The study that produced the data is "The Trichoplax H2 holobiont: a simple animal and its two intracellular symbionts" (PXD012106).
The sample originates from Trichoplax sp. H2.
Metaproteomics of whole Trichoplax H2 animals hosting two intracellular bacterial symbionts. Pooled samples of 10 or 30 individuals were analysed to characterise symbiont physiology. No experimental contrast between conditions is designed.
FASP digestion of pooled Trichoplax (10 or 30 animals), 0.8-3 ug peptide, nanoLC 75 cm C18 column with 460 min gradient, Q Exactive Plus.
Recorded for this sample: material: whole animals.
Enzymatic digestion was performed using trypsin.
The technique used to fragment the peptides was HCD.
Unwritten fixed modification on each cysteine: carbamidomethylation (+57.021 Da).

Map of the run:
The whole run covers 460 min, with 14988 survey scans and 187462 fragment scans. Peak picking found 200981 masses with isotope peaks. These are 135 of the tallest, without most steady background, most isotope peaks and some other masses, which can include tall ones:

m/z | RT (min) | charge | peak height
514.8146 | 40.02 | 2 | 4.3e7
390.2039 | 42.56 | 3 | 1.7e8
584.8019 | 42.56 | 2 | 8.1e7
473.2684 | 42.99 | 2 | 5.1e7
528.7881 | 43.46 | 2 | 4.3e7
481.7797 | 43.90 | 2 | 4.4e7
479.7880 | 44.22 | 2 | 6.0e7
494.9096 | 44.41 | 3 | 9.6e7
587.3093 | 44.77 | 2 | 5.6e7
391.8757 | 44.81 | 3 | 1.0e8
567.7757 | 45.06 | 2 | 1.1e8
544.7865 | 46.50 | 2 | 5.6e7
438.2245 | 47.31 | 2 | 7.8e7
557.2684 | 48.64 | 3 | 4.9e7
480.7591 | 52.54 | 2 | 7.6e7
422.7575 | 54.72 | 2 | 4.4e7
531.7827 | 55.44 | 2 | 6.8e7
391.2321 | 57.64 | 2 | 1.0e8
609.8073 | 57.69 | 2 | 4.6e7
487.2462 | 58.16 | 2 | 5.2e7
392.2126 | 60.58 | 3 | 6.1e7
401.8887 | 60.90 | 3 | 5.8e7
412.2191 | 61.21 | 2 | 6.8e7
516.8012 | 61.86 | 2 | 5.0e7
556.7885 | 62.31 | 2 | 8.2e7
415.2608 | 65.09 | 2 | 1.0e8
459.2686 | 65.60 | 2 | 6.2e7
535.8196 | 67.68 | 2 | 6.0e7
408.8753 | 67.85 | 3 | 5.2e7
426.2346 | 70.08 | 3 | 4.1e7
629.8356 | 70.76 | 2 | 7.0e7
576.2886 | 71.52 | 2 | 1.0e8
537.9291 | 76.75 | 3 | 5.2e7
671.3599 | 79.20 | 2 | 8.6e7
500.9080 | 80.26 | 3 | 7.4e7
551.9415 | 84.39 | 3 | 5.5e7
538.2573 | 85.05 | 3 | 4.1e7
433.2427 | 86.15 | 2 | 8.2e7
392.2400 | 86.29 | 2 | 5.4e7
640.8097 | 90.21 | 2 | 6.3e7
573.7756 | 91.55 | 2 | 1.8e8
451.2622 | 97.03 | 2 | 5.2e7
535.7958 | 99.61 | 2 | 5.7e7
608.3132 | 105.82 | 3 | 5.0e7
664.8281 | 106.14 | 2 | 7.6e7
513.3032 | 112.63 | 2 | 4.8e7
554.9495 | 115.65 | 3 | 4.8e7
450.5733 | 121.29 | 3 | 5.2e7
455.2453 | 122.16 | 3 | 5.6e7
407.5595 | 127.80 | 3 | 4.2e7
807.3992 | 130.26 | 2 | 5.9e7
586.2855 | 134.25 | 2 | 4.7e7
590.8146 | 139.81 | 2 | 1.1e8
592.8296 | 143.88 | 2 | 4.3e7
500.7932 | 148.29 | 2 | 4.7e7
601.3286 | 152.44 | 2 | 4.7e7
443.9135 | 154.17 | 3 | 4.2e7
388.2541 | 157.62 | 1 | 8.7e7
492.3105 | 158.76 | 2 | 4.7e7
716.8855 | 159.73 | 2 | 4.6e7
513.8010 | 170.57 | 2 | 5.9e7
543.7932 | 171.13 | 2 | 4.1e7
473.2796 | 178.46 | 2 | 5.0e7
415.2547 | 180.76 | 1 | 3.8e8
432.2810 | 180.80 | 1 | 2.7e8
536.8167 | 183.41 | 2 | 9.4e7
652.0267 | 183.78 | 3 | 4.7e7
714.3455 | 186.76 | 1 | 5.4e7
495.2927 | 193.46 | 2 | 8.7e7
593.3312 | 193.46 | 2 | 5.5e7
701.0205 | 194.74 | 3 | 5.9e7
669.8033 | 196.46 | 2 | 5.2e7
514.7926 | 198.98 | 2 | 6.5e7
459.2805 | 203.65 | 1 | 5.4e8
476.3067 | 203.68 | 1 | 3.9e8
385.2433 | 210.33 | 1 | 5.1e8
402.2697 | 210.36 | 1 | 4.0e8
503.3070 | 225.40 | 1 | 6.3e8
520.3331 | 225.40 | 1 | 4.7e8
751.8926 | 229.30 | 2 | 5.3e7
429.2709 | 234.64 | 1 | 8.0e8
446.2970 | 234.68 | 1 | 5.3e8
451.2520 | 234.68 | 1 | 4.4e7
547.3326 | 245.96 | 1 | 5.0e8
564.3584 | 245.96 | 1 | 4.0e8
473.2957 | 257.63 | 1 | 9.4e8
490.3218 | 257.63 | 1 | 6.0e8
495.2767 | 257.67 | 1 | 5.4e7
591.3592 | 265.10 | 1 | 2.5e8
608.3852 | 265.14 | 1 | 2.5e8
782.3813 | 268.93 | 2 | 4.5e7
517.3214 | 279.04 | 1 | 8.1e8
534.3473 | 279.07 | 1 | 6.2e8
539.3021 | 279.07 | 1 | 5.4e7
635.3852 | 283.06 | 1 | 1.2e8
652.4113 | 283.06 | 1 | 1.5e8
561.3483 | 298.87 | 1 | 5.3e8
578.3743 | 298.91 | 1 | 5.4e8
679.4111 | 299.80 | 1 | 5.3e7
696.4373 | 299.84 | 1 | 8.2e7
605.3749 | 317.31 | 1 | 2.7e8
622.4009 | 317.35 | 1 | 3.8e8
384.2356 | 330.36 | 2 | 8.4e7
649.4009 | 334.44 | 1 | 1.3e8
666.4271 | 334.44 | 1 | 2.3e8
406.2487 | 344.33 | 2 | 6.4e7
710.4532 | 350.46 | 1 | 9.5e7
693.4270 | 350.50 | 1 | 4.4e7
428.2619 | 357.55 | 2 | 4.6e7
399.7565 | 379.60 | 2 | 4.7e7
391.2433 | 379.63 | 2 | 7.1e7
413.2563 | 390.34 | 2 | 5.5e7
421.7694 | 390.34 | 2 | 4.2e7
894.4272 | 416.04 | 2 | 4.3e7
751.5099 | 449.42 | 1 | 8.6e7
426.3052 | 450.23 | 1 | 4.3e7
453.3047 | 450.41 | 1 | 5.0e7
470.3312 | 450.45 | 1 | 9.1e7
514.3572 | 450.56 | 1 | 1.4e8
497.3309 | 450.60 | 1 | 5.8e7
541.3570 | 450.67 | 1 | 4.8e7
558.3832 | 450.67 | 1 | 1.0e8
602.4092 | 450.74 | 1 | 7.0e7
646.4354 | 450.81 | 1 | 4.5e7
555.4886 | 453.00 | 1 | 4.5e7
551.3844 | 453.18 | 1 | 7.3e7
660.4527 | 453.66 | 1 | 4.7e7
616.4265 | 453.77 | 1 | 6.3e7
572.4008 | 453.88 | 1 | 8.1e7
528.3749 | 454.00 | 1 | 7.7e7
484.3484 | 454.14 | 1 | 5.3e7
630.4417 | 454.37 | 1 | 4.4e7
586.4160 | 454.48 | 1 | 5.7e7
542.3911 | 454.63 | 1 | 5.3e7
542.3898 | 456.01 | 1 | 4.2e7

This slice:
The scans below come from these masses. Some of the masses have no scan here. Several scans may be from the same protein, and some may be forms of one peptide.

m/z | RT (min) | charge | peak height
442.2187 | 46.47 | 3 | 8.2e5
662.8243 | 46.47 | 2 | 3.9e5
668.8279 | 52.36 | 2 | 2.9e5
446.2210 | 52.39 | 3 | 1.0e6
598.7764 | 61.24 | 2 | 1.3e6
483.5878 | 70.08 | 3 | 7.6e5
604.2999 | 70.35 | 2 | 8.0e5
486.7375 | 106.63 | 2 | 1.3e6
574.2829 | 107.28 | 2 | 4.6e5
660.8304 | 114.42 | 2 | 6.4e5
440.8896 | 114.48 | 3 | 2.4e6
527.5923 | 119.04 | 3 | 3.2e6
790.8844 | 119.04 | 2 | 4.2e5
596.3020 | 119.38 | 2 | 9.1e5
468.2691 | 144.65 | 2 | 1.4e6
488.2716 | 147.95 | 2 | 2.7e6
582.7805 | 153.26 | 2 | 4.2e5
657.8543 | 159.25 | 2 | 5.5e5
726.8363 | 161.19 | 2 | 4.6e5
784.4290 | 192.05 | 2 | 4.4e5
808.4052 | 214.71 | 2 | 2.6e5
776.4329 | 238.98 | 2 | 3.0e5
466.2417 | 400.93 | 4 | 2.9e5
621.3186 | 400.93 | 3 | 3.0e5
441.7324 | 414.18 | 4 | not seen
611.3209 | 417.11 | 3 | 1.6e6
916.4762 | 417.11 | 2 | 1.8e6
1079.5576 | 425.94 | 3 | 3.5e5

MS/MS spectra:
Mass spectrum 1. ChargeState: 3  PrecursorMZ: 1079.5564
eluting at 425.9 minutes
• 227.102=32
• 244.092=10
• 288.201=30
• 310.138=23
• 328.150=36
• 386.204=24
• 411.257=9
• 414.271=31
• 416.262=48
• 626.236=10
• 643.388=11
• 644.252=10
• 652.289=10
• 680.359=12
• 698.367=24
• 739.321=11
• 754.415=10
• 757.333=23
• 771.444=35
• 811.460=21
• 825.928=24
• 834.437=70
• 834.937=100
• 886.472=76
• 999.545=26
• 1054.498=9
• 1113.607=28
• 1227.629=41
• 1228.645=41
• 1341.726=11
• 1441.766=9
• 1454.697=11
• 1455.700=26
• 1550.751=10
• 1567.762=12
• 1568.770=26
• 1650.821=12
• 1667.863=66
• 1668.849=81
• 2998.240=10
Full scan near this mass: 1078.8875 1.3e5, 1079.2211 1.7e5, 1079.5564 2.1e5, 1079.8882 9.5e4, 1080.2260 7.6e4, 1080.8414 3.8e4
Labelled peaks: y(2) at 288.201, y(4) at 416.262, y(6) at 643.388, y(7) at 771.444, y(8) at 886.472, y(9) at 999.545, y(10) at 1113.607, y(11) at 1227.629, y(13) at 1441.766, y(15) at 1667.863, y(15)++ at 834.437, b(3) at 244.092, b(7) at 644.252, b(8) at 757.333, b(11) at 1054.498, b(15) at 1454.697, b(16) at 1567.762, y(7)-NH3 at 754.415, y(15)-NH3 at 1650.821, y(15)-NH3++ at 825.928, b(7)-H2O at 626.236, b(8)-H2O at 739.321, internal PE at 227.102, internal PET-H2O at 310.138, internal PET at 328.150, internal LPSL at 411.257, y(15)++ isotope at 834.937, b(15) isotope at 1455.700, b(16) isotope at 1568.770
Matches:
- GGEGIDDLPSLLSEAIPETLNNIDQNLGAIR selected as M+2 [99%]

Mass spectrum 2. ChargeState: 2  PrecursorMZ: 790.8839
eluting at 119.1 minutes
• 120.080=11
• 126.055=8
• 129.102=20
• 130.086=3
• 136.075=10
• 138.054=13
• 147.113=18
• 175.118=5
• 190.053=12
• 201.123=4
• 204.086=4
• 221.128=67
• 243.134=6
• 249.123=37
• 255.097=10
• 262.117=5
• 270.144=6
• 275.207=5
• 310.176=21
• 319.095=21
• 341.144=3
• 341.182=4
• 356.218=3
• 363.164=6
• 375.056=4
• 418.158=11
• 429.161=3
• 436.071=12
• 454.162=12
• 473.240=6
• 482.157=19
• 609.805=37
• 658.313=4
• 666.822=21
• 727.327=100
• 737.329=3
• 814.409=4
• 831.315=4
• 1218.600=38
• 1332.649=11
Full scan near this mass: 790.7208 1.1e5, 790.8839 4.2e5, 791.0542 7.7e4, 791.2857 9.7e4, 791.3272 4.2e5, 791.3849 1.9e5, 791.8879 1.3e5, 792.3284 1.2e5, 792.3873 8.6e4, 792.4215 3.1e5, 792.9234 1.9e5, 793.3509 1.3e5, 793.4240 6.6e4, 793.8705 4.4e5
Labelled peaks: y(1) at 147.113, y(2) at 275.207, y(10) at 1218.600, y(10)++ at 609.805, y(11) at 1332.649, y(11)++ at 666.822, b(2) at 249.123, b(3) at 363.164, y(1)-H2O at 129.102, y(1)-NH3 at 130.086, y(11)-NH3++ at 658.313, a(2) at 221.128, internal EI at 243.134, internal FN at 262.117, internal NPE at 341.144, internal EIL at 356.218, internal PESD at 429.161, immonium F at 120.080
Matches:
- TFNPESDCEILKK [90%]

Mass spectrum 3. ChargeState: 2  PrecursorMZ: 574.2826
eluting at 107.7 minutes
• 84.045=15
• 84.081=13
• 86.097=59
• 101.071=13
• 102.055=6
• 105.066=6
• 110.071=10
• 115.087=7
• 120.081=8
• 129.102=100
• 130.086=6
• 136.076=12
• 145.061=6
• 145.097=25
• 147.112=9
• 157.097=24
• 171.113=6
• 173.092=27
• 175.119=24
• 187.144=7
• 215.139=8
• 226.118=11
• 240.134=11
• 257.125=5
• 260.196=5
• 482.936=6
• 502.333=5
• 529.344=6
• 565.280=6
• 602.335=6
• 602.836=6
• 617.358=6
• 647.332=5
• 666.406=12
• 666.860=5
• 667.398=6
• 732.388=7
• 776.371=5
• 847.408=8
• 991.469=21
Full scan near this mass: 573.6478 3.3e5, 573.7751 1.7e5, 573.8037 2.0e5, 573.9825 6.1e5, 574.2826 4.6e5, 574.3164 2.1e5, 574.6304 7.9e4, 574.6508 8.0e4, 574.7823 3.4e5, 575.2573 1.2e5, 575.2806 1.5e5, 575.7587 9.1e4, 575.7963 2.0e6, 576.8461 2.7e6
Labelled peaks: y(1) at 175.119, y(4) at 502.333, y(5) at 617.358, y(6) at 732.388, y(7) at 847.408, y(9) at 991.469, b(2) at 157.097, a(2) at 129.102, precursor-H2O++ at 565.280, internal GS at 145.061, internal TL-CO at 187.144, internal TL at 215.139, immonium L/I at 86.097
Matches:
- GVGSDDDTLIR [99%]

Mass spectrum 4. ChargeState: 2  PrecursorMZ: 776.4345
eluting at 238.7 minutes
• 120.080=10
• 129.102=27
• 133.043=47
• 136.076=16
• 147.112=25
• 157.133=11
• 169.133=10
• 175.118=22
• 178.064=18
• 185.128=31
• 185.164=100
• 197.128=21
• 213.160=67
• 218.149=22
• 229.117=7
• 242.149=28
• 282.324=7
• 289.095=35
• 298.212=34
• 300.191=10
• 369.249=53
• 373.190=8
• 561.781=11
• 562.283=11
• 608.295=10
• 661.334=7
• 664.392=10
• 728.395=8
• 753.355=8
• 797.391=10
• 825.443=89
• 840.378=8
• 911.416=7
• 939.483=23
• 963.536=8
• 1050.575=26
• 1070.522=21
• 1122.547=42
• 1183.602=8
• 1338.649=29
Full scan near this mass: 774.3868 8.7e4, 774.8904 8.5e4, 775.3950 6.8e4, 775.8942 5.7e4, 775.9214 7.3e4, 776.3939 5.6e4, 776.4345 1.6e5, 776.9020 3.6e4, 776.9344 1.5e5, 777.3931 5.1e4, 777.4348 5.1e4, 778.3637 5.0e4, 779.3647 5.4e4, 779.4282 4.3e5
Labelled peaks: y(1) at 147.112, y(2) at 218.149, y(7) at 728.395, y(8) at 825.443, y(9) at 939.483, y(10) at 1070.522, y(11) at 1183.602, b(2) at 185.128, b(3) at 298.212, b(4) at 369.249, y(1)-H2O at 129.102, a(2) at 157.133
Matches:
- AILALMNPPAVQDAK [99%]

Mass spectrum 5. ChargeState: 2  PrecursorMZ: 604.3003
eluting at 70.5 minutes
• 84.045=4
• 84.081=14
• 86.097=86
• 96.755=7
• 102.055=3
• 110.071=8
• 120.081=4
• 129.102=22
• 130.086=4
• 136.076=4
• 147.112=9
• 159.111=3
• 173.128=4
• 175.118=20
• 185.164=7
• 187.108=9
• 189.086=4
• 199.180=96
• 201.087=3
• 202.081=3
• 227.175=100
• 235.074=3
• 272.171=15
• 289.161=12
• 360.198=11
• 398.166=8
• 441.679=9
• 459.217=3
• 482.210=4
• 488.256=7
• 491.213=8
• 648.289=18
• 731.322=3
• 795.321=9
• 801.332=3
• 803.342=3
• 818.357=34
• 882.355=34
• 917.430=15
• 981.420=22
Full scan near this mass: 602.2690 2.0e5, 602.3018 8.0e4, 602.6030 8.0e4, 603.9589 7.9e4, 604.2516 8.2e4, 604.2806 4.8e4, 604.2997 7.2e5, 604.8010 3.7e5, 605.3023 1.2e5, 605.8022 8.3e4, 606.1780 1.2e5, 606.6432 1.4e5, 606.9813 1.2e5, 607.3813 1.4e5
Labelled peaks: y(1) at 175.118, y(2) at 289.161, y(3) at 360.198, y(4) at 488.256, y(5) at 648.289, y(6) at 795.321, y(6)++ at 398.166, y(7) at 882.355, y(7)++ at 441.679, y(8) at 981.420, y(8)++ at 491.213, b(2) at 227.175, y(6)-CH4SO at 731.322, y(7)-CH4SO at 818.357, y(8)-CH4SO++ at 459.217, y(8)-H2O++ at 482.210, a(2) at 199.180, internal VS-CO at 159.111, internal VS at 187.108, internal SM[Oxidation] at 235.074, immonium Q-NH3 at 84.045, immonium L/I at 86.097
Matches:
- LLVSM[Oxidation]CQANR [99%]

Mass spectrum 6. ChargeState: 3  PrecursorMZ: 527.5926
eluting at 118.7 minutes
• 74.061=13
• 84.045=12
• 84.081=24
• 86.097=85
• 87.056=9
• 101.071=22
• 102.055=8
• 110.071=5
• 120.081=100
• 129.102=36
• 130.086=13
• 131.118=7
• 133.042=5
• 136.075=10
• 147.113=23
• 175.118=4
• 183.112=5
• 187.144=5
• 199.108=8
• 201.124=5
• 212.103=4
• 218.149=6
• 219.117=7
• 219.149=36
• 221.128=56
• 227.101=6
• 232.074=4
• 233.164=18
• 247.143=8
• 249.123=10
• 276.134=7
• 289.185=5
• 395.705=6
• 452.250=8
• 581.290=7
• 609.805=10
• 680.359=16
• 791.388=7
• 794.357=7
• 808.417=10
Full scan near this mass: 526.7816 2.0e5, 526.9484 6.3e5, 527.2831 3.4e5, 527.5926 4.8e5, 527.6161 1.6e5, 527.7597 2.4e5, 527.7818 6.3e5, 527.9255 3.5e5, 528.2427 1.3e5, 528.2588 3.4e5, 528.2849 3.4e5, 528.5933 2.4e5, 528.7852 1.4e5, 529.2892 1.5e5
Same neutral mass as scan 2, at another charge and at about the same time. Recurring here: scan 2's b(2), y(1) and y(10)++.
Labelled peaks: y(1) at 147.113, y(1)++ at 74.061, y(10)++ at 609.805, b(2) at 249.123, y(1)-H2O at 129.102, y(1)-NH3 at 130.086, a(2) at 221.128, internal PE-CO at 199.108, internal NP at 212.103, internal PE at 227.101, immonium E-H2O at 84.045, immonium K-NH3 at 84.081, immonium L/I at 86.097, immonium N at 87.056, immonium E at 102.055, immonium F at 120.081, immonium C(cam) at 133.042
Matches:
- TFNPESDCEILKK [90%]
Another precursor seems to contribute: VFQVEYAAK, charge 2, m/z 527.78; its peaks: y(2) at 218.149, b(2) at 247.143, y(3) at 289.185, y(4) at 452.250, y(5) at 581.290, y(6) at 680.359, y(7) at 808.417

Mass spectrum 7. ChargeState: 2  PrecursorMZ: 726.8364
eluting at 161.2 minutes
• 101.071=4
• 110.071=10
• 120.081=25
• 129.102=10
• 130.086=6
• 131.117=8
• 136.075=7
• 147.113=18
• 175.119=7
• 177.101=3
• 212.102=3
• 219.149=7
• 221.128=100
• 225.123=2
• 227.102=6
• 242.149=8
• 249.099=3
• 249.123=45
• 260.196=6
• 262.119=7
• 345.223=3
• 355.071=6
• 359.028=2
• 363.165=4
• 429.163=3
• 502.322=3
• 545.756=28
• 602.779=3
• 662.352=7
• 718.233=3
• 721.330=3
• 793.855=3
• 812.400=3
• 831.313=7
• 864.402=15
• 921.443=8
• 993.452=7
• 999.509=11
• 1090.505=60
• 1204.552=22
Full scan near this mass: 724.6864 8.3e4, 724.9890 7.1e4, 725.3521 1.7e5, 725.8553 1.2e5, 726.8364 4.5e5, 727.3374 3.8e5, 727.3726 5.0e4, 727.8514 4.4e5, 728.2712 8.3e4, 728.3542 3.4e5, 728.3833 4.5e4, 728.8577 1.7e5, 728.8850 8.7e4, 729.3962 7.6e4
Against scan 2, this peptide measures about 128.10 Da lighter. Recurring here: scan 2's b(2), b(3) and y(1). Shifted by that mass, divided by the ion's charge: scan 2's y(10) to 1090.505 (y(9) here), y(10)++ to 545.756 (y(9)++ here), y(11) to 1204.552 (y(10) here), y(11)++ to 602.779 (y(10)++ here).
Labelled peaks: y(1) at 147.113, y(2) at 260.196, y(4) at 502.322, y(5) at 662.352, y(8) at 993.452, y(9) at 1090.505, y(9)++ at 545.756, y(10) at 1204.552, y(10)++ at 602.779, b(2) at 249.123, b(3) at 363.165, y(1)-H2O at 129.102, y(1)-NH3 at 130.086, a(2) at 221.128, internal NP at 212.102, internal PE at 227.102, internal FN at 262.119, internal PESD at 429.163, internal PESDCE at 718.233, immonium F at 120.081
Matches:
- TFNPESDCEILK [99%]

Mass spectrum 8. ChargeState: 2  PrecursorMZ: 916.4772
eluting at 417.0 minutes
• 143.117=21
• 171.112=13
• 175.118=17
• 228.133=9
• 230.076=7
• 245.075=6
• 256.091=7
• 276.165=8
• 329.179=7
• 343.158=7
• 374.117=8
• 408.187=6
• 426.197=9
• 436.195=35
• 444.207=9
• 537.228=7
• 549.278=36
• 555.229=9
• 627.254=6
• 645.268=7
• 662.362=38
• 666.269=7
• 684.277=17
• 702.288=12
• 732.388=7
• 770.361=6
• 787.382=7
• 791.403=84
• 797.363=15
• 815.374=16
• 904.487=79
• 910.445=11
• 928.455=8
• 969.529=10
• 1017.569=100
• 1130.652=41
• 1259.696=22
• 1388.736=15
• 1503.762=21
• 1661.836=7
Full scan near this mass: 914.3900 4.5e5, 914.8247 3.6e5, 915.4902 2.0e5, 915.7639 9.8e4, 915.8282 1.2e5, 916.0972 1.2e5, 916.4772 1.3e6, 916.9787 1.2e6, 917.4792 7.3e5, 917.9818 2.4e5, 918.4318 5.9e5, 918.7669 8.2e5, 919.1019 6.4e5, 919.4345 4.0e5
Labelled peaks: y(1) at 175.118, y(2) at 276.165, y(3) at 436.195, y(4) at 549.278, y(5) at 662.362, y(6) at 791.403, y(7) at 904.487, y(8) at 1017.569, y(9) at 1130.652, y(10) at 1259.696, y(11) at 1388.736, y(12) at 1503.762, y(14) at 1661.836, b(2) at 171.112, b(3) at 228.133, b(4) at 329.179, b(5) at 444.207, b(7) at 702.288, b(8) at 815.374, b(9) at 928.455, b(5)-H2O at 426.197, b(7)-H2O at 684.277, b(8)-H2O at 797.363, b(9)-H2O at 910.445, a(2) at 143.117, a(8) at 787.382, internal DE at 245.075, internal DEE at 374.117
Matches:
- GLGTDEEILIEILCTR [99%]

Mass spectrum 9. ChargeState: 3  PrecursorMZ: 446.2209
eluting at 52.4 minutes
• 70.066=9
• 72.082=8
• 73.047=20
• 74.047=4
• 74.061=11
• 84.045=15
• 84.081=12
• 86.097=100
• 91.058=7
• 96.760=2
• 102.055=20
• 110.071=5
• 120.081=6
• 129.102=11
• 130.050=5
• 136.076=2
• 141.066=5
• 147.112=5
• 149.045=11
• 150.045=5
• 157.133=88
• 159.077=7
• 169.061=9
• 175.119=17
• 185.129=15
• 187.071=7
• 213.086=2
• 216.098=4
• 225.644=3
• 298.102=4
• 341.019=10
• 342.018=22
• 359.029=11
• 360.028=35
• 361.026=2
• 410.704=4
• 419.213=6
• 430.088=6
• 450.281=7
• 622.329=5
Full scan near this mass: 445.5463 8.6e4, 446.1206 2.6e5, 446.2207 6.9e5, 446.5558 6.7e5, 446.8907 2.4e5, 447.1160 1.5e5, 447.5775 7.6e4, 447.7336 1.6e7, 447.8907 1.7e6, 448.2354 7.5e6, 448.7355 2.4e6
Labelled peaks: y(1) at 175.119, y(3) at 450.281, y(3)++ at 225.644, y(5) at 622.329, y(7)++ at 419.213, b(2) at 185.129, y(7)-NH3++ at 410.704, a(2) at 157.133, internal EG-CO at 159.077, internal EG-H2O at 169.061, internal EG at 187.071, internal TN at 216.098, immonium T at 74.061, immonium E-H2O at 84.045, immonium K-NH3 at 84.081, immonium L/I at 86.097, immonium E at 102.055, immonium F at 120.081
Matches:
- AIEGETNGDFKR [90%]

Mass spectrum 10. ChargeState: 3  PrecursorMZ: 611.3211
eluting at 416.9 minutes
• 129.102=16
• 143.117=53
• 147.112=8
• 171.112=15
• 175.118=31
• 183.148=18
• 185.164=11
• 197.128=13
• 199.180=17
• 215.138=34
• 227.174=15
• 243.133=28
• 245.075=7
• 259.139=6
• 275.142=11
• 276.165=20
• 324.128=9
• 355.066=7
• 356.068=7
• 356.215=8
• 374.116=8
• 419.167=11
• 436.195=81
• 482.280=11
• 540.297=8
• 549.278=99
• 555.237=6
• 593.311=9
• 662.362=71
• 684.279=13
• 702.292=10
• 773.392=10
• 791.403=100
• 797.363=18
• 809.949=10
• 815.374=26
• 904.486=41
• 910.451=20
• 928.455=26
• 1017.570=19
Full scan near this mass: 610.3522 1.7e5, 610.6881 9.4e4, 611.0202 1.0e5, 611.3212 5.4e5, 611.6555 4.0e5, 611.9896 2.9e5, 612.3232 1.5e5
Same neutral mass as scan 8, at another charge and at about the same time. The peaks in common include scan 8's y(1), y(2), y(3), y(4), y(5), y(6), y(7) and y(8).
Labelled peaks: y(1) at 175.118, y(2) at 276.165, y(3) at 436.195, y(4) at 549.278, y(4)++ at 275.142, y(5) at 662.362, y(6) at 791.403, y(7) at 904.486, y(8) at 1017.570, b(2) at 171.112, b(7) at 702.292, b(8) at 815.374, b(9) at 928.455, y(2)-NH3 at 259.139, y(3)-NH3 at 419.167, y(6)-H2O at 773.392, b(6)-H2O at 555.237, b(7)-H2O at 684.279, b(8)-H2O at 797.363, b(9)-H2O at 910.451, a(2) at 143.117, internal IL-CO at 199.180, internal EI-CO at 215.138, internal IL at 227.174, internal EI at 243.133, internal DE at 245.075, internal EIL at 356.215, internal DEE at 374.116
Matches:
- GLGTDEEILIEILCTR [99%]

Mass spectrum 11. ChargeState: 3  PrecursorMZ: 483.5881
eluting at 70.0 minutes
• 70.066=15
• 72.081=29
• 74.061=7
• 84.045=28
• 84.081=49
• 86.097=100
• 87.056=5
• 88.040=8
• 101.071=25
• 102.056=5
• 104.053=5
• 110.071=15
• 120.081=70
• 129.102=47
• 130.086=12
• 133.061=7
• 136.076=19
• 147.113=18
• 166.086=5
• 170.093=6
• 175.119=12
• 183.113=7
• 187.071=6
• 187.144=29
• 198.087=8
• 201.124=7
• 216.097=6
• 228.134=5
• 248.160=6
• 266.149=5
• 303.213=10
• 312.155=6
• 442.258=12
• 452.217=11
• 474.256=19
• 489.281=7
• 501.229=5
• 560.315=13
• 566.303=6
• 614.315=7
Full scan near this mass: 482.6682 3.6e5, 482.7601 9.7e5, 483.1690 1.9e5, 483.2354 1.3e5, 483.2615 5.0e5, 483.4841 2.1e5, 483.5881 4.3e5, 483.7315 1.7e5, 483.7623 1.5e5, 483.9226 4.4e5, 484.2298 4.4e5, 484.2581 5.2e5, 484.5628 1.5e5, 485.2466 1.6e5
Labelled peaks: y(1) at 175.119, y(2) at 303.213, y(4) at 489.281, y(5) at 560.315, b(5) at 501.229, b(6) at 614.315, immonium E-H2O at 84.045, immonium K-NH3 at 84.081, immonium L/I at 86.097, immonium D at 88.040, immonium Q at 101.071, immonium E at 102.056, immonium F at 120.081
Matches:
- KDAADLFQAGEKR [90%]

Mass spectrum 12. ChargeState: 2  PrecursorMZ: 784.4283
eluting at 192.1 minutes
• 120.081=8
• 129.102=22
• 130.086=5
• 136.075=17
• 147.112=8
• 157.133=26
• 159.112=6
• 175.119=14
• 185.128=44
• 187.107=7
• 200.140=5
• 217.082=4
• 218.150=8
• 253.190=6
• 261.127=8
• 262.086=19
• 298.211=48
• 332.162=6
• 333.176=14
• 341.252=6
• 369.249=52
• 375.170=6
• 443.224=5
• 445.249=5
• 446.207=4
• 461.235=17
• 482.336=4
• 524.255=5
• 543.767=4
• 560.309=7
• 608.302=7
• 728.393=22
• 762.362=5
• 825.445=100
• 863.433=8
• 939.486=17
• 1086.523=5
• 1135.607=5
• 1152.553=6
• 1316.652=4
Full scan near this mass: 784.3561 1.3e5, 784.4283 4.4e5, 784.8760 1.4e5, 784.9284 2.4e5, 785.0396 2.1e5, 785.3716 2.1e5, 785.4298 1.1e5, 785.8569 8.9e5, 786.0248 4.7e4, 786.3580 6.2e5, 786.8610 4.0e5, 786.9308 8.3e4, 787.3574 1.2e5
Relative to scan 4, this peptide measures about 15.99 Da heavier. The peaks in common include scan 4's b(2), b(3), b(4), y(1), y(2), y(7), y(8) and y(9). Moved by the same mass: that scan's y(10) to 1086.523.
Labelled peaks: y(1) at 147.112, y(2) at 218.150, y(3) at 333.176, y(4) at 461.235, y(7) at 728.393, y(8) at 825.445, y(9) at 939.486, y(10) at 1086.523, y(10)++ at 543.767, b(2) at 185.128, b(3) at 298.211, b(4) at 369.249, b(5) at 482.336, y(1)-H2O at 129.102, y(1)-NH3 at 130.086, y(2)-H2O at 200.140, y(4)-H2O at 443.224, y(11)-CH4SO at 1135.607, a(2) at 157.133, a(4) at 341.252, internal LM[Oxidation] at 261.127, internal M[Oxidation]N at 262.086, internal ALM[Oxidation] at 332.162, internal LM[Oxidation]N at 375.170, internal LALM[Oxidation] at 445.249, internal ALM[Oxidation]N at 446.207, internal PPAVQD at 608.302
Matches:
- AILALM[Oxidation]NPPAVQDAK [99%]

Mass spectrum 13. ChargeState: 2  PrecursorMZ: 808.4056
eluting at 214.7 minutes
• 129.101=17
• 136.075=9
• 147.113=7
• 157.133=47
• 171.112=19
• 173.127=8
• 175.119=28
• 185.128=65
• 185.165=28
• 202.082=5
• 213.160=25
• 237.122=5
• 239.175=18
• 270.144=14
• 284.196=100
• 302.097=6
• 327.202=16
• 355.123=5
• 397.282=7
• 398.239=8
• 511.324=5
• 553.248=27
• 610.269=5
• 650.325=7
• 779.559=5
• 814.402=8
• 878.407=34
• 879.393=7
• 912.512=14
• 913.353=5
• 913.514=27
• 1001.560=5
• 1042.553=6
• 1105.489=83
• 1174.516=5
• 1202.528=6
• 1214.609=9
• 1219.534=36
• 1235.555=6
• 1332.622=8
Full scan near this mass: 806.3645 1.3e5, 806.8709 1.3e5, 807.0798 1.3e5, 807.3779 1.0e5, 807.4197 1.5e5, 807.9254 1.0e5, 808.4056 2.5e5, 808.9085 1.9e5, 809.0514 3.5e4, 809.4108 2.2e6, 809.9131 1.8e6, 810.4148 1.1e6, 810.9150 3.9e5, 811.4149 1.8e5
Labelled peaks: y(1) at 175.119, y(5) at 650.325, y(7) at 879.393, y(9) at 1105.489, y(9)++ at 553.248, y(10) at 1219.534, y(10)++ at 610.269, y(11) at 1332.622, b(2) at 185.128, b(3) at 284.196, b(4) at 397.282, b(5) at 511.324, a(2) at 157.133, internal IV-CO at 185.165, internal IV at 213.160, internal VLN at 327.202
Matches:
- AIVLNPENDFNVDR [99%]

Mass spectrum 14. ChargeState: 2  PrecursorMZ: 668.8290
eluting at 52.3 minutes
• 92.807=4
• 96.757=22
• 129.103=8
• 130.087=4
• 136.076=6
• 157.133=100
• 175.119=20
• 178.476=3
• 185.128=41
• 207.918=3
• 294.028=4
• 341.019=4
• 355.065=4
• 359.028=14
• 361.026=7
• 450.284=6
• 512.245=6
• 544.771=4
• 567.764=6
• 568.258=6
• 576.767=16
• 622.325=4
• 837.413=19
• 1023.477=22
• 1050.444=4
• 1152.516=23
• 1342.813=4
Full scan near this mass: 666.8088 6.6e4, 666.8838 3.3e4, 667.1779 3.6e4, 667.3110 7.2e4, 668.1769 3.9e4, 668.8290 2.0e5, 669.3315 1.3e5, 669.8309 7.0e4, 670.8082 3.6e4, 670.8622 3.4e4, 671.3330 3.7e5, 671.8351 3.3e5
The same neutral mass as scan 9, in a different charge state and at about the same time. The peaks in common include scan 9's b(2), y(1), y(3) and y(5).
Labelled peaks: y(1) at 175.119, y(3) at 450.284, y(5) at 622.325, y(7) at 837.413, y(9) at 1023.477, y(9)++ at 512.245, y(10) at 1152.516, y(10)++ at 576.767, b(2) at 185.128, y(10)-H2O++ at 567.764, y(10)-NH3++ at 568.258, a(2) at 157.133
Matches:
- AIEGETNGDFKR [99%]

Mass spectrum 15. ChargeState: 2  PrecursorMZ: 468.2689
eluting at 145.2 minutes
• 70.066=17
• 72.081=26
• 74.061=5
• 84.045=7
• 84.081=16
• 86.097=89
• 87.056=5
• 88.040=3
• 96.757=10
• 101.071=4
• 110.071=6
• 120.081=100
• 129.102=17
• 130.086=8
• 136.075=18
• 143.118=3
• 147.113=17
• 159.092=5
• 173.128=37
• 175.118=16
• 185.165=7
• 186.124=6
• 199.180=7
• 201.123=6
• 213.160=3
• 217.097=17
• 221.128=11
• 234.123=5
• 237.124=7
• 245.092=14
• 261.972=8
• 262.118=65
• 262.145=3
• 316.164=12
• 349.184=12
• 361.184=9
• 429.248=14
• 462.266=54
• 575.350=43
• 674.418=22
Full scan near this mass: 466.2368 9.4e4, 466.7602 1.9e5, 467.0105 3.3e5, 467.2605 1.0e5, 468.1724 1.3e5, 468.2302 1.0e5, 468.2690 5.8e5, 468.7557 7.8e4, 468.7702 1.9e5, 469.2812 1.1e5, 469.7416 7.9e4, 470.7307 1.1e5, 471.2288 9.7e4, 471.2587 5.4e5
Labelled peaks: y(1) at 175.118, y(3) at 349.184, y(4) at 462.266, y(5) at 575.350, y(6) at 674.418, b(2) at 262.118, b(3) at 361.184, b(2)-NH3 at 245.092, a(2) at 234.123, internal LS-CO at 173.128, internal VI-CO at 185.165, internal LS at 201.123, internal VI at 213.160, immonium V at 72.081, immonium L/I at 86.097, immonium N at 87.056, immonium F at 120.081
Matches:
- FNVILSSR [99%]

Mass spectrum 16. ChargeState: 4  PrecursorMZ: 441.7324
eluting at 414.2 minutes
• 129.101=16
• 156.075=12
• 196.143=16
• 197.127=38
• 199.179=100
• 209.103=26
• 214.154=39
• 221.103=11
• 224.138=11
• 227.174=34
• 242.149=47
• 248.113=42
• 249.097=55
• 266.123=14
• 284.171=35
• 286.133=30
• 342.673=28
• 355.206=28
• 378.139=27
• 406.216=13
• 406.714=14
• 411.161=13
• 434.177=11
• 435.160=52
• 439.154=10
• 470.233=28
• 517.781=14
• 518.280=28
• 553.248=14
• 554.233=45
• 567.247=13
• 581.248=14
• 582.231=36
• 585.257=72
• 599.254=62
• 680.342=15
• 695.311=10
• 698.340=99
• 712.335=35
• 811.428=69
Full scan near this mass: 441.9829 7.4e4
Labelled peaks: y(2) at 284.171, y(3) at 355.206, y(4) at 470.233, y(5) at 585.257, y(6) at 698.340, y(7) at 811.428, y(7)++ at 406.216, b(2) at 266.123, b(5) at 599.254, b(6) at 712.335, y(1)-H2O at 129.101, y(5)-H2O at 567.247, y(9)-H2O++ at 517.781, b(2)-H2O at 248.113, b(2)-NH3 at 249.097, b(3)-NH3 at 378.139, b(4)-H2O at 434.177, b(4)-NH3 at 435.160, b(5)-H2O at 581.248, b(5)-NH3 at 582.231, b(6)-NH3 at 695.311, internal IL-CO at 199.179, internal AH at 209.103, internal LQ-CO at 214.154, internal IL at 227.174, internal LQ at 242.149, internal DDAH at 439.154
Matches:
- QHEGFLQILLDDAHK [99%]

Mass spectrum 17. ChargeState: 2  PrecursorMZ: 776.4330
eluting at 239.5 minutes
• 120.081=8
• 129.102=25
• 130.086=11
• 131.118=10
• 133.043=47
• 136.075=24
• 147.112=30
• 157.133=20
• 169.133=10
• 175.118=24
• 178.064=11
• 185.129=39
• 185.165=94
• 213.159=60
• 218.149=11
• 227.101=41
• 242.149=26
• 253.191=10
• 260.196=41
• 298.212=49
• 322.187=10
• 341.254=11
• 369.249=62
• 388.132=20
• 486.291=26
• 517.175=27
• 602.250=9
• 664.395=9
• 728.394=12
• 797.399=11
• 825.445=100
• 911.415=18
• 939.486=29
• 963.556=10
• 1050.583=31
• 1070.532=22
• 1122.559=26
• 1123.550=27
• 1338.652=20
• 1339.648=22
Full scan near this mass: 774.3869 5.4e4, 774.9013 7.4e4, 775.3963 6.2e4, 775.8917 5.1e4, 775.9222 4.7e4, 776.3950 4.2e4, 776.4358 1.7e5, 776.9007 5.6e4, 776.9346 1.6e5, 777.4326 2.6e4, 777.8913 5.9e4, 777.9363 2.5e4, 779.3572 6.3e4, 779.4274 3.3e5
The same precursor as scan 4. Recurring here: that scan's b(3), b(4), y(1), y(2), y(7), y(8), y(9) and y(10).
Labelled peaks: y(1) at 147.112, y(2) at 218.149, y(7) at 728.394, y(8) at 825.445, y(9) at 939.486, y(10) at 1070.532, b(2) at 185.129, b(3) at 298.212, b(4) at 369.249, y(1)-H2O at 129.102, y(1)-NH3 at 130.086, a(2) at 157.133, a(4) at 341.254
Matches:
- AILALMNPPAVQDAK [99%]

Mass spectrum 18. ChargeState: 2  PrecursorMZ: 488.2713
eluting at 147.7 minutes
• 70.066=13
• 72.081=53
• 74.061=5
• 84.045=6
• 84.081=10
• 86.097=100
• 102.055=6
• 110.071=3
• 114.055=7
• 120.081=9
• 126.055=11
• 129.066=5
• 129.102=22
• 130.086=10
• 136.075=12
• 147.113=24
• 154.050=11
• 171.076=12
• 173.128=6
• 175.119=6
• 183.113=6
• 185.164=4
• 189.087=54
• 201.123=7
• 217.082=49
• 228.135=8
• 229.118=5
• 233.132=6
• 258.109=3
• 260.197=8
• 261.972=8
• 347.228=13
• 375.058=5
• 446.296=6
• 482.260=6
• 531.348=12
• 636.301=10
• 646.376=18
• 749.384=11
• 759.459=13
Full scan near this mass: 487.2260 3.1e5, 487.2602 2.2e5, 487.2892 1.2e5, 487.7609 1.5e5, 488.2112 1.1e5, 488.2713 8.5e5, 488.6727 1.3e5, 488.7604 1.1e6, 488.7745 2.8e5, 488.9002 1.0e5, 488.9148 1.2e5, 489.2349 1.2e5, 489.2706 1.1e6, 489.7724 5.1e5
Labelled peaks: y(1) at 147.113, y(2) at 260.197, y(3) at 347.228, y(5) at 531.348, y(6) at 646.376, y(7) at 759.459, b(2) at 217.082, y(1)-H2O at 129.102, y(1)-NH3 at 130.086, y(4)-NH3++ at 201.123, a(2) at 189.087, internal ID at 229.118, immonium E-H2O at 84.045, immonium K-NH3 at 84.081, immonium L/I at 86.097, immonium E at 102.055
Matches:
- SEIDLASIK [99%]

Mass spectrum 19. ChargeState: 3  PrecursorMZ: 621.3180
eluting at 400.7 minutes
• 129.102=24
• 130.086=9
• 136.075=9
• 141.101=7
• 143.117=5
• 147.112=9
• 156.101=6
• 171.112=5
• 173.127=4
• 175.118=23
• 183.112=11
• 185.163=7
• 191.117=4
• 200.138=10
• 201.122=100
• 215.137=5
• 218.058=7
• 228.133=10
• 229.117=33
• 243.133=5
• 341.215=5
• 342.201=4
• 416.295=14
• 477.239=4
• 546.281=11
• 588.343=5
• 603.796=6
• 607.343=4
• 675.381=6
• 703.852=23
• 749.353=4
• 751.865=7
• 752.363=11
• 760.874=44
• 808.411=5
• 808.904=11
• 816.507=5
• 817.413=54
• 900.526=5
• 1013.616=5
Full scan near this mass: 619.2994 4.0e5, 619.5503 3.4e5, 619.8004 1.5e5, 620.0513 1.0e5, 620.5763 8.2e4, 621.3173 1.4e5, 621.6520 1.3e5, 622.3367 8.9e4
Labelled peaks: y(1) at 175.118, y(3) at 416.295, y(5) at 588.343, y(6) at 675.381, y(9)++ at 546.281, y(10)++ at 603.796, y(12)++ at 703.852, y(13)++ at 760.874, y(14)++ at 817.413, b(2) at 229.117, b(3) at 342.201, y(3)-NH3++ at 200.138, y(13)-H2O++ at 751.865, y(13)-NH3++ at 752.363, y(14)-H2O++ at 808.411, y(14)-NH3++ at 808.904, a(2) at 201.122, internal LN at 228.133, internal ILN at 341.215
Matches:
- DILNSIDREMSGDLKR [99%]

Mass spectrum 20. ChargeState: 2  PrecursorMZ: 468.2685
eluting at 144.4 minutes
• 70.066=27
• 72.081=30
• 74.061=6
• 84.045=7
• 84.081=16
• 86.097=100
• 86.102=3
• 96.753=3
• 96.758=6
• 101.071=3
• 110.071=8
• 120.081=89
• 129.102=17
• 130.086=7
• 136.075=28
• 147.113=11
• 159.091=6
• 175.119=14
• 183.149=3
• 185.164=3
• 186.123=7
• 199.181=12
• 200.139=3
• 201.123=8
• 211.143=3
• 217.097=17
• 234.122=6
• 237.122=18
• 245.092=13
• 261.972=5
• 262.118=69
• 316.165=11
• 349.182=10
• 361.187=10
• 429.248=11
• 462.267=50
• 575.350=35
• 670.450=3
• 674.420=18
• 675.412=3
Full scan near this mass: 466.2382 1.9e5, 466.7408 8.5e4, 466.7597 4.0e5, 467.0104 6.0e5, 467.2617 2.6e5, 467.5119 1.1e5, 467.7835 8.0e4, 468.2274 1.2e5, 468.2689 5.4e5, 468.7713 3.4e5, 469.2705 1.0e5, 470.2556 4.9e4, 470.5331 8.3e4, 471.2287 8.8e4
The same precursor as scan 15. The peaks in common include that scan's b(2), b(3), y(1), y(3), y(4), y(5) and y(6).
Labelled peaks: y(1) at 175.119, y(3) at 349.182, y(4) at 462.267, y(5) at 575.350, y(6) at 674.420, b(2) at 262.118, b(3) at 361.187, b(2)-NH3 at 245.092, a(2) at 234.122, internal LS at 201.123, immonium V at 72.081, immonium L/I at 86.097, immonium F at 120.081
Matches:
- FNVILSSR [99%]

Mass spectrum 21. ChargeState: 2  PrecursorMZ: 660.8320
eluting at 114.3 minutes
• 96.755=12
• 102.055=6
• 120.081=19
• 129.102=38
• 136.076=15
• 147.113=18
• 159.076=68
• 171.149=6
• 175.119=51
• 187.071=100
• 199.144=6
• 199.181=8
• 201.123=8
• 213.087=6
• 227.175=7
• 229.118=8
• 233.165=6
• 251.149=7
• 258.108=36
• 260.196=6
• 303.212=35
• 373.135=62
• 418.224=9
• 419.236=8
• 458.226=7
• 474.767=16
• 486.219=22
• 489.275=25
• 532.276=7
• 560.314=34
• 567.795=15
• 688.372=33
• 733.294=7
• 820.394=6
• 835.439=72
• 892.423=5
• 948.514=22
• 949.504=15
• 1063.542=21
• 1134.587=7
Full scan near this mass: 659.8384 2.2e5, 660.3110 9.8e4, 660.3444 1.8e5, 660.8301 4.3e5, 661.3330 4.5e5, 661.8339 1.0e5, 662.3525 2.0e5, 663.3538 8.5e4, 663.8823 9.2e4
Against scan 11, this peptide measures about 128.09 Da lighter. The peaks in common include scan 11's y(1), y(2), y(4) and y(5). Shifted by that mass: scan 11's b(5) to 373.135 (b(4) here), b(6) to 486.219 (b(5) here).
Labelled peaks: y(1) at 175.119, y(2) at 303.212, y(4) at 489.275, y(5) at 560.314, y(6) at 688.372, y(7) at 835.439, y(7)++ at 418.224, y(8) at 948.514, y(8)++ at 474.767, y(9) at 1063.542, y(9)++ at 532.276, y(10) at 1134.587, y(10)++ at 567.795, b(2) at 187.071, b(3) at 258.108, b(4) at 373.135, b(5) at 486.219, a(2) at 159.076, a(5) at 458.226, internal DL-CO at 201.123, internal DL at 229.118, immonium E at 102.055, immonium F at 120.081
Matches:
- DAADLFQAGEKR [99%]

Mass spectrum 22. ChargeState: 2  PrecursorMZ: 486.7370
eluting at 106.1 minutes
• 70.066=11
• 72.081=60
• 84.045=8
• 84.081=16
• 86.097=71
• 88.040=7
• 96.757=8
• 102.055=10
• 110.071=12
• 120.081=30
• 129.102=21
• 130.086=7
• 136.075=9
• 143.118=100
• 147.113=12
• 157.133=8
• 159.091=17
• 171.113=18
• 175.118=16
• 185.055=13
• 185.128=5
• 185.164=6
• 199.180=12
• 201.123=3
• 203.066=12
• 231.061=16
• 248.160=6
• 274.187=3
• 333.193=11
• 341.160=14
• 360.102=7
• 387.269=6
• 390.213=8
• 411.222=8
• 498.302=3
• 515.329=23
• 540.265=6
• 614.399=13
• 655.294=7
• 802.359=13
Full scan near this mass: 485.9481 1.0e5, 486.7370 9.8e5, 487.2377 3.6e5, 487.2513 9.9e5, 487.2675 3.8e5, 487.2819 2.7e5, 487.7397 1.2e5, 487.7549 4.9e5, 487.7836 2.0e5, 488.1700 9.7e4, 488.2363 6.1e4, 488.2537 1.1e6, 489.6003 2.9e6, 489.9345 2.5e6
Labelled peaks: y(1) at 147.113, y(2) at 248.160, y(3) at 411.222, y(4) at 540.265, y(5) at 655.294, y(6) at 802.359, b(2) at 171.113, y(1)-H2O at 129.102, y(1)-NH3 at 130.086, a(2) at 143.118, immonium V at 72.081, immonium E-H2O at 84.045, immonium K-NH3 at 84.081, immonium D at 88.040, immonium E at 102.055, immonium F at 120.081, immonium Y at 136.075
Matches:
- AVFDEYTK [99%]
Another precursor seems to contribute: DDEVQIVR, charge 2, m/z 487.25; its peaks: y(1) at 175.118, b(2) at 231.061, y(2) at 274.187, b(3) at 360.102, y(3) at 387.269, y(4) at 515.329, y(5) at 614.399

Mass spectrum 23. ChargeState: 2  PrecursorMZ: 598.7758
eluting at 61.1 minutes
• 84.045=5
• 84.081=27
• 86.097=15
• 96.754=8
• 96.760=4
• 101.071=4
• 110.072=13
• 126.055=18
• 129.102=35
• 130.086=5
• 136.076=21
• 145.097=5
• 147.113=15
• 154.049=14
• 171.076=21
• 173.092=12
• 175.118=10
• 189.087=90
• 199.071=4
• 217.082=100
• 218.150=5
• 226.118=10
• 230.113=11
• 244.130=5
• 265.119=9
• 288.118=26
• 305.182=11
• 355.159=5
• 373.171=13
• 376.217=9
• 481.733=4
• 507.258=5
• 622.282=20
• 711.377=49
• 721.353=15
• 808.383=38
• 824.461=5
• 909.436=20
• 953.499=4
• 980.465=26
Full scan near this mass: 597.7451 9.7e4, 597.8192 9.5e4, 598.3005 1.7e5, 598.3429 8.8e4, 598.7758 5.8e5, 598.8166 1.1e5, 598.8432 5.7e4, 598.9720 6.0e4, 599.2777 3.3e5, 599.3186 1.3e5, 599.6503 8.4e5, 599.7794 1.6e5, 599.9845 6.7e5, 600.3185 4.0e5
Labelled peaks: y(1) at 147.113, y(2) at 218.150, y(3) at 305.182, y(4) at 376.217, y(5) at 507.258, y(6) at 622.282, y(7) at 721.353, y(8) at 808.383, y(9) at 909.436, y(10) at 980.465, b(2) at 217.082, b(3) at 288.118, y(1)-H2O at 129.102, y(1)-NH3 at 130.086, y(10)-H2O++ at 481.733, b(2)-H2O at 199.071, a(2) at 189.087, internal AT-CO at 145.097, internal AT at 173.092, internal ASA at 230.113, immonium E-H2O at 84.045, immonium K-NH3 at 84.081
Matches:
- SEATSVDMASAK [99%]

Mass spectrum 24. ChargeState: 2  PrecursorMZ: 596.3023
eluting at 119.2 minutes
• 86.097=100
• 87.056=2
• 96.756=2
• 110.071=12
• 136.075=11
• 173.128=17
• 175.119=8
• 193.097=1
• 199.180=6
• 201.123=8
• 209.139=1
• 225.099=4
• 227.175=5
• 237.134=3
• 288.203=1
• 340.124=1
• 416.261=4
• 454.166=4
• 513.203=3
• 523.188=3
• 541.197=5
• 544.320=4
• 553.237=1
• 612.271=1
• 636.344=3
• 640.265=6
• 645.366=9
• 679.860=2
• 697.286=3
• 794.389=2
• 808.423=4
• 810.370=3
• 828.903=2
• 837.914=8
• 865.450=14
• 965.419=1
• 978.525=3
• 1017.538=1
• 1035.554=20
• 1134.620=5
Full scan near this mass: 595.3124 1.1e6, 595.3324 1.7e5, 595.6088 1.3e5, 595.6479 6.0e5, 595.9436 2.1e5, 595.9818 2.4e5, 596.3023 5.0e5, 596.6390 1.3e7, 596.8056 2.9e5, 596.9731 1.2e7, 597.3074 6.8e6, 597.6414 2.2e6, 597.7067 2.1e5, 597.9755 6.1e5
Relative to scan 5, this peptide measures about 16.00 Da lighter. Recurring here: scan 5's b(2) and y(1). Shifted by that mass: scan 5's y(8) to 965.419.
Labelled peaks: y(1) at 175.119, y(8) at 965.419, b(2) at 227.175, b(5) at 544.320, a(2) at 199.180, immonium L/I at 86.097, immonium N at 87.056
Matches:
- LLVSMCQANR [85%]
Another precursor seems to contribute: ISNDSHVGLGYTQQLR, charge 3, m/z 596.64; its peaks: b(2) at 201.123, y(2) at 288.203, y(3) at 416.261, y(5) at 645.366, b(8) at 810.370, y(7) at 865.450, y(9) at 1035.554, y(10) at 1134.620

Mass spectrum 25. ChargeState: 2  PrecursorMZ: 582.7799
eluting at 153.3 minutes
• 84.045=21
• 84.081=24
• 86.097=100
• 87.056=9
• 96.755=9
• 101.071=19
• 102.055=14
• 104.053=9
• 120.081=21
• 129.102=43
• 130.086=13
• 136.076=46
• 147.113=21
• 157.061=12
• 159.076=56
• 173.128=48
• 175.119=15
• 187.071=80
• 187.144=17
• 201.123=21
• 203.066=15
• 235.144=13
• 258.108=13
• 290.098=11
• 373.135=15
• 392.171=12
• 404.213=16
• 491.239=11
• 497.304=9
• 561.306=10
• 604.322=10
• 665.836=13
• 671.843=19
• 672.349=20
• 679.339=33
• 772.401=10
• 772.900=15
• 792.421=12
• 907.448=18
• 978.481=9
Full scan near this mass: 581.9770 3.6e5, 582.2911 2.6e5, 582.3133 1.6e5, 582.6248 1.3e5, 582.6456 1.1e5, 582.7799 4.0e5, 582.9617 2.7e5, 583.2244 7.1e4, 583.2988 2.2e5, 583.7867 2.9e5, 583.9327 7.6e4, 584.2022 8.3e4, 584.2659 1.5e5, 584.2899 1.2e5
Against scan 21, the neutral mass is about 156.10 Da lighter. The peaks in common include scan 21's b(2), b(3) and b(4). Moved by the same mass: that scan's y(2) to 147.113 (y(1) here), y(5) to 404.213 (y(4) here), y(7) to 679.339 (y(6) here), y(8) to 792.421 (y(7) here), y(9) to 907.448 (y(8) here).
Labelled peaks: y(1) at 147.113, y(4) at 404.213, y(6) at 679.339, y(7) at 792.421, y(8) at 907.448, y(9) at 978.481, b(2) at 187.071, b(3) at 258.108, b(4) at 373.135, y(1)-H2O at 129.102, y(1)-NH3 at 130.086, a(2) at 159.076, immonium E-H2O at 84.045, immonium K-NH3 at 84.081, immonium L/I at 86.097, immonium Q at 101.071, immonium E at 102.055, immonium F at 120.081
Matches:
- DAADLFQAGEK [99%]

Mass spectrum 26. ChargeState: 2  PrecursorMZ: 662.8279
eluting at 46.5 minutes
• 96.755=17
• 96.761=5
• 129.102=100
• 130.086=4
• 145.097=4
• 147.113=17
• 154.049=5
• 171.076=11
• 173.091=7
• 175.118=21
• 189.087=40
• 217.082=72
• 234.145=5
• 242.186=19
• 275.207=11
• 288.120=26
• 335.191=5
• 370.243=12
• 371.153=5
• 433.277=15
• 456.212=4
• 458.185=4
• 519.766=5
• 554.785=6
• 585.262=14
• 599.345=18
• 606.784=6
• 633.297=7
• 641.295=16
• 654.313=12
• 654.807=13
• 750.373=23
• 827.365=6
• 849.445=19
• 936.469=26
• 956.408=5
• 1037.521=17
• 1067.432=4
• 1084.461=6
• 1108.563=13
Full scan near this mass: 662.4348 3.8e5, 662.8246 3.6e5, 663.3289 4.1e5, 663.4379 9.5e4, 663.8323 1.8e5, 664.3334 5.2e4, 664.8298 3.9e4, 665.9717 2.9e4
Against scan 23, the neutral mass is about 128.10 Da heavier. Shared peaks include scan 23's b(2), b(3) and y(1). Shifted by that mass: scan 23's y(3) to 433.277 (y(4) here), y(6) to 750.373 (y(7) here), y(7) to 849.445 (y(8) here), y(8) to 936.469 (y(9) here), y(9) to 1037.521 (y(10) here).
Labelled peaks: y(1) at 147.113, y(2) at 275.207, y(4) at 433.277, y(7) at 750.373, y(8) at 849.445, y(9) at 936.469, y(10) at 1037.521, y(11) at 1108.563, y(11)++ at 554.785, b(2) at 217.082, b(3) at 288.120, y(1)-H2O at 129.102, y(1)-NH3 at 130.086, b(4)-H2O at 371.153, b(5)-H2O at 458.185, a(2) at 189.087, precursor-NH3++ at 654.313, internal AT-CO at 145.097, internal AT at 173.091
Matches:
- SEATSVDMASAKK [90%]

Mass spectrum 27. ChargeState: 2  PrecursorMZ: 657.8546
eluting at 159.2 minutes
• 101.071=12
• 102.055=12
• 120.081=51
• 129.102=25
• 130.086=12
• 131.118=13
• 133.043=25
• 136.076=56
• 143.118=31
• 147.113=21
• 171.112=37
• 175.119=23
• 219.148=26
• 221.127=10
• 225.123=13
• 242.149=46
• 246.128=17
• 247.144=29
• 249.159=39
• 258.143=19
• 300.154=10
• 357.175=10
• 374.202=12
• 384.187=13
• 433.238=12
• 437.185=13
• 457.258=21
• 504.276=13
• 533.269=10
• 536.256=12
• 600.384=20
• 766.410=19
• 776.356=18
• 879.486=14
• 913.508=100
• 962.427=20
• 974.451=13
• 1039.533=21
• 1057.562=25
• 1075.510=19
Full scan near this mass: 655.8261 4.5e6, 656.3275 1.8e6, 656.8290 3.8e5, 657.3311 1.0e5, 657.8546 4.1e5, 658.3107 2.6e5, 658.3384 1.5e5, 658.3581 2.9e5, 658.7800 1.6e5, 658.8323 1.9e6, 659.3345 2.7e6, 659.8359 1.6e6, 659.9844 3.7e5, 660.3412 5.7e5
Labelled peaks: y(1) at 175.119, y(5) at 600.384, y(8) at 913.508, y(8)++ at 457.258, y(10) at 1057.562, b(3) at 258.143, b(5)-H2O at 384.187
Matches:
- SGLGSPTDINVVR [90%]

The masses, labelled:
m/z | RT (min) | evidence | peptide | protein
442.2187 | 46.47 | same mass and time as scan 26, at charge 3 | SEATSVDMASAKK | Annexin (B3S0N9)
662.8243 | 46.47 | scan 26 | SEATSVDMASAKK | Annexin (B3S0N9)
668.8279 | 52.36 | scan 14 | AIEGETNGDFKR | Annexin (B3S0N9)
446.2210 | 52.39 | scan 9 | AIEGETNGDFKR | Annexin (B3S0N9)
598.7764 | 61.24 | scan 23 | SEATSVDMASAK | Annexin (B3S0N9)
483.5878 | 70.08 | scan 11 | KDAADLFQAGEKR | Annexin (B3S0N9)
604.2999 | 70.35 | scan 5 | LLVSM[Oxidation]CQANR | Annexin (B3S0N9)
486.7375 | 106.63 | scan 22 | AVFDEYTK | Annexin (B3S0N9)
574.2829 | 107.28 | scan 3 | GVGSDDDTLIR | Annexin (B3S0N9)
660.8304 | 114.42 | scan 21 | DAADLFQAGEKR | Annexin (B3S0N9)
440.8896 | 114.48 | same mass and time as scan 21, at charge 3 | DAADLFQAGEKR | Annexin (B3S0N9)
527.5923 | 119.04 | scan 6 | TFNPESDCEILKK | Annexin (B3S0N9)
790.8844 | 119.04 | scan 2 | TFNPESDCEILKK | Annexin (B3S0N9)
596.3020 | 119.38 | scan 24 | LLVSMCQANR | Annexin (B3S0N9)
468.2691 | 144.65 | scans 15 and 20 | FNVILSSR | Annexin (B3S0N9)
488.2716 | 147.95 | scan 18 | SEIDLASIK | Annexin (B3S0N9)
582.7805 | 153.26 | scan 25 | DAADLFQAGEK | Annexin (B3S0N9)
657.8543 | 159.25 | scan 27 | SGLGSPTDINVVR | Cilia- and flagella-associated protein 206 (B3S356)
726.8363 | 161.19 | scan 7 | TFNPESDCEILK | Annexin (B3S0N9)
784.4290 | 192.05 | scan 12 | AILALM[Oxidation]NPPAVQDAK | Annexin (B3S0N9)
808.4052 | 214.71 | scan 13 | AIVLNPENDFNVDR | Cilia- and flagella-associated protein 206 (B3S356)
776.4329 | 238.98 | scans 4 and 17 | AILALMNPPAVQDAK | Annexin (B3S0N9)
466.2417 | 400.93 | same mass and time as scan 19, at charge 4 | DILNSIDREMSGDLKR | Annexin (B3S0N9)
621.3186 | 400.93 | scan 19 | DILNSIDREMSGDLKR | Annexin (B3S0N9)
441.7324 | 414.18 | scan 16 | QHEGFLQILLDDAHK | Cilia- and flagella-associated protein 206 (B3S356)
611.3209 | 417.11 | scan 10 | GLGTDEEILIEILCTR | Annexin (B3S0N9)
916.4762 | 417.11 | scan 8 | GLGTDEEILIEILCTR | Annexin (B3S0N9)
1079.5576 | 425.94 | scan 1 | GGEGIDDLPSLLSEAIPETLNNIDQNLGAIR selected as M+2 | Cilia- and flagella-associated protein 206 (B3S356)

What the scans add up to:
- Scans 1, 13, 16 and 27: 4 peptides of Cilia- and flagella-associated protein 206 (TRIADDRAFT_50604, B3S356, Trichoplax adhaerens). These scans cover residues 39-52, 142-154, 204-234 and 249-263 of its 568 residues.
- Scans 2, 3, 4, 5, 6, 7, 8, 9, 10, 11, 12, 14, 15, 17, 18, 19, 20, 21, 22, 23, 24, 25 and 26: 16 peptides of Annexin (TRIADDRAFT_57118, B3S0N9, Trichoplax adhaerens). These scans cover residues 20-32, 86-100, 108-123, 156-190, 198-205, 212-219, 224-239, 265-275, 281-289 and 303-314 of its 323 residues.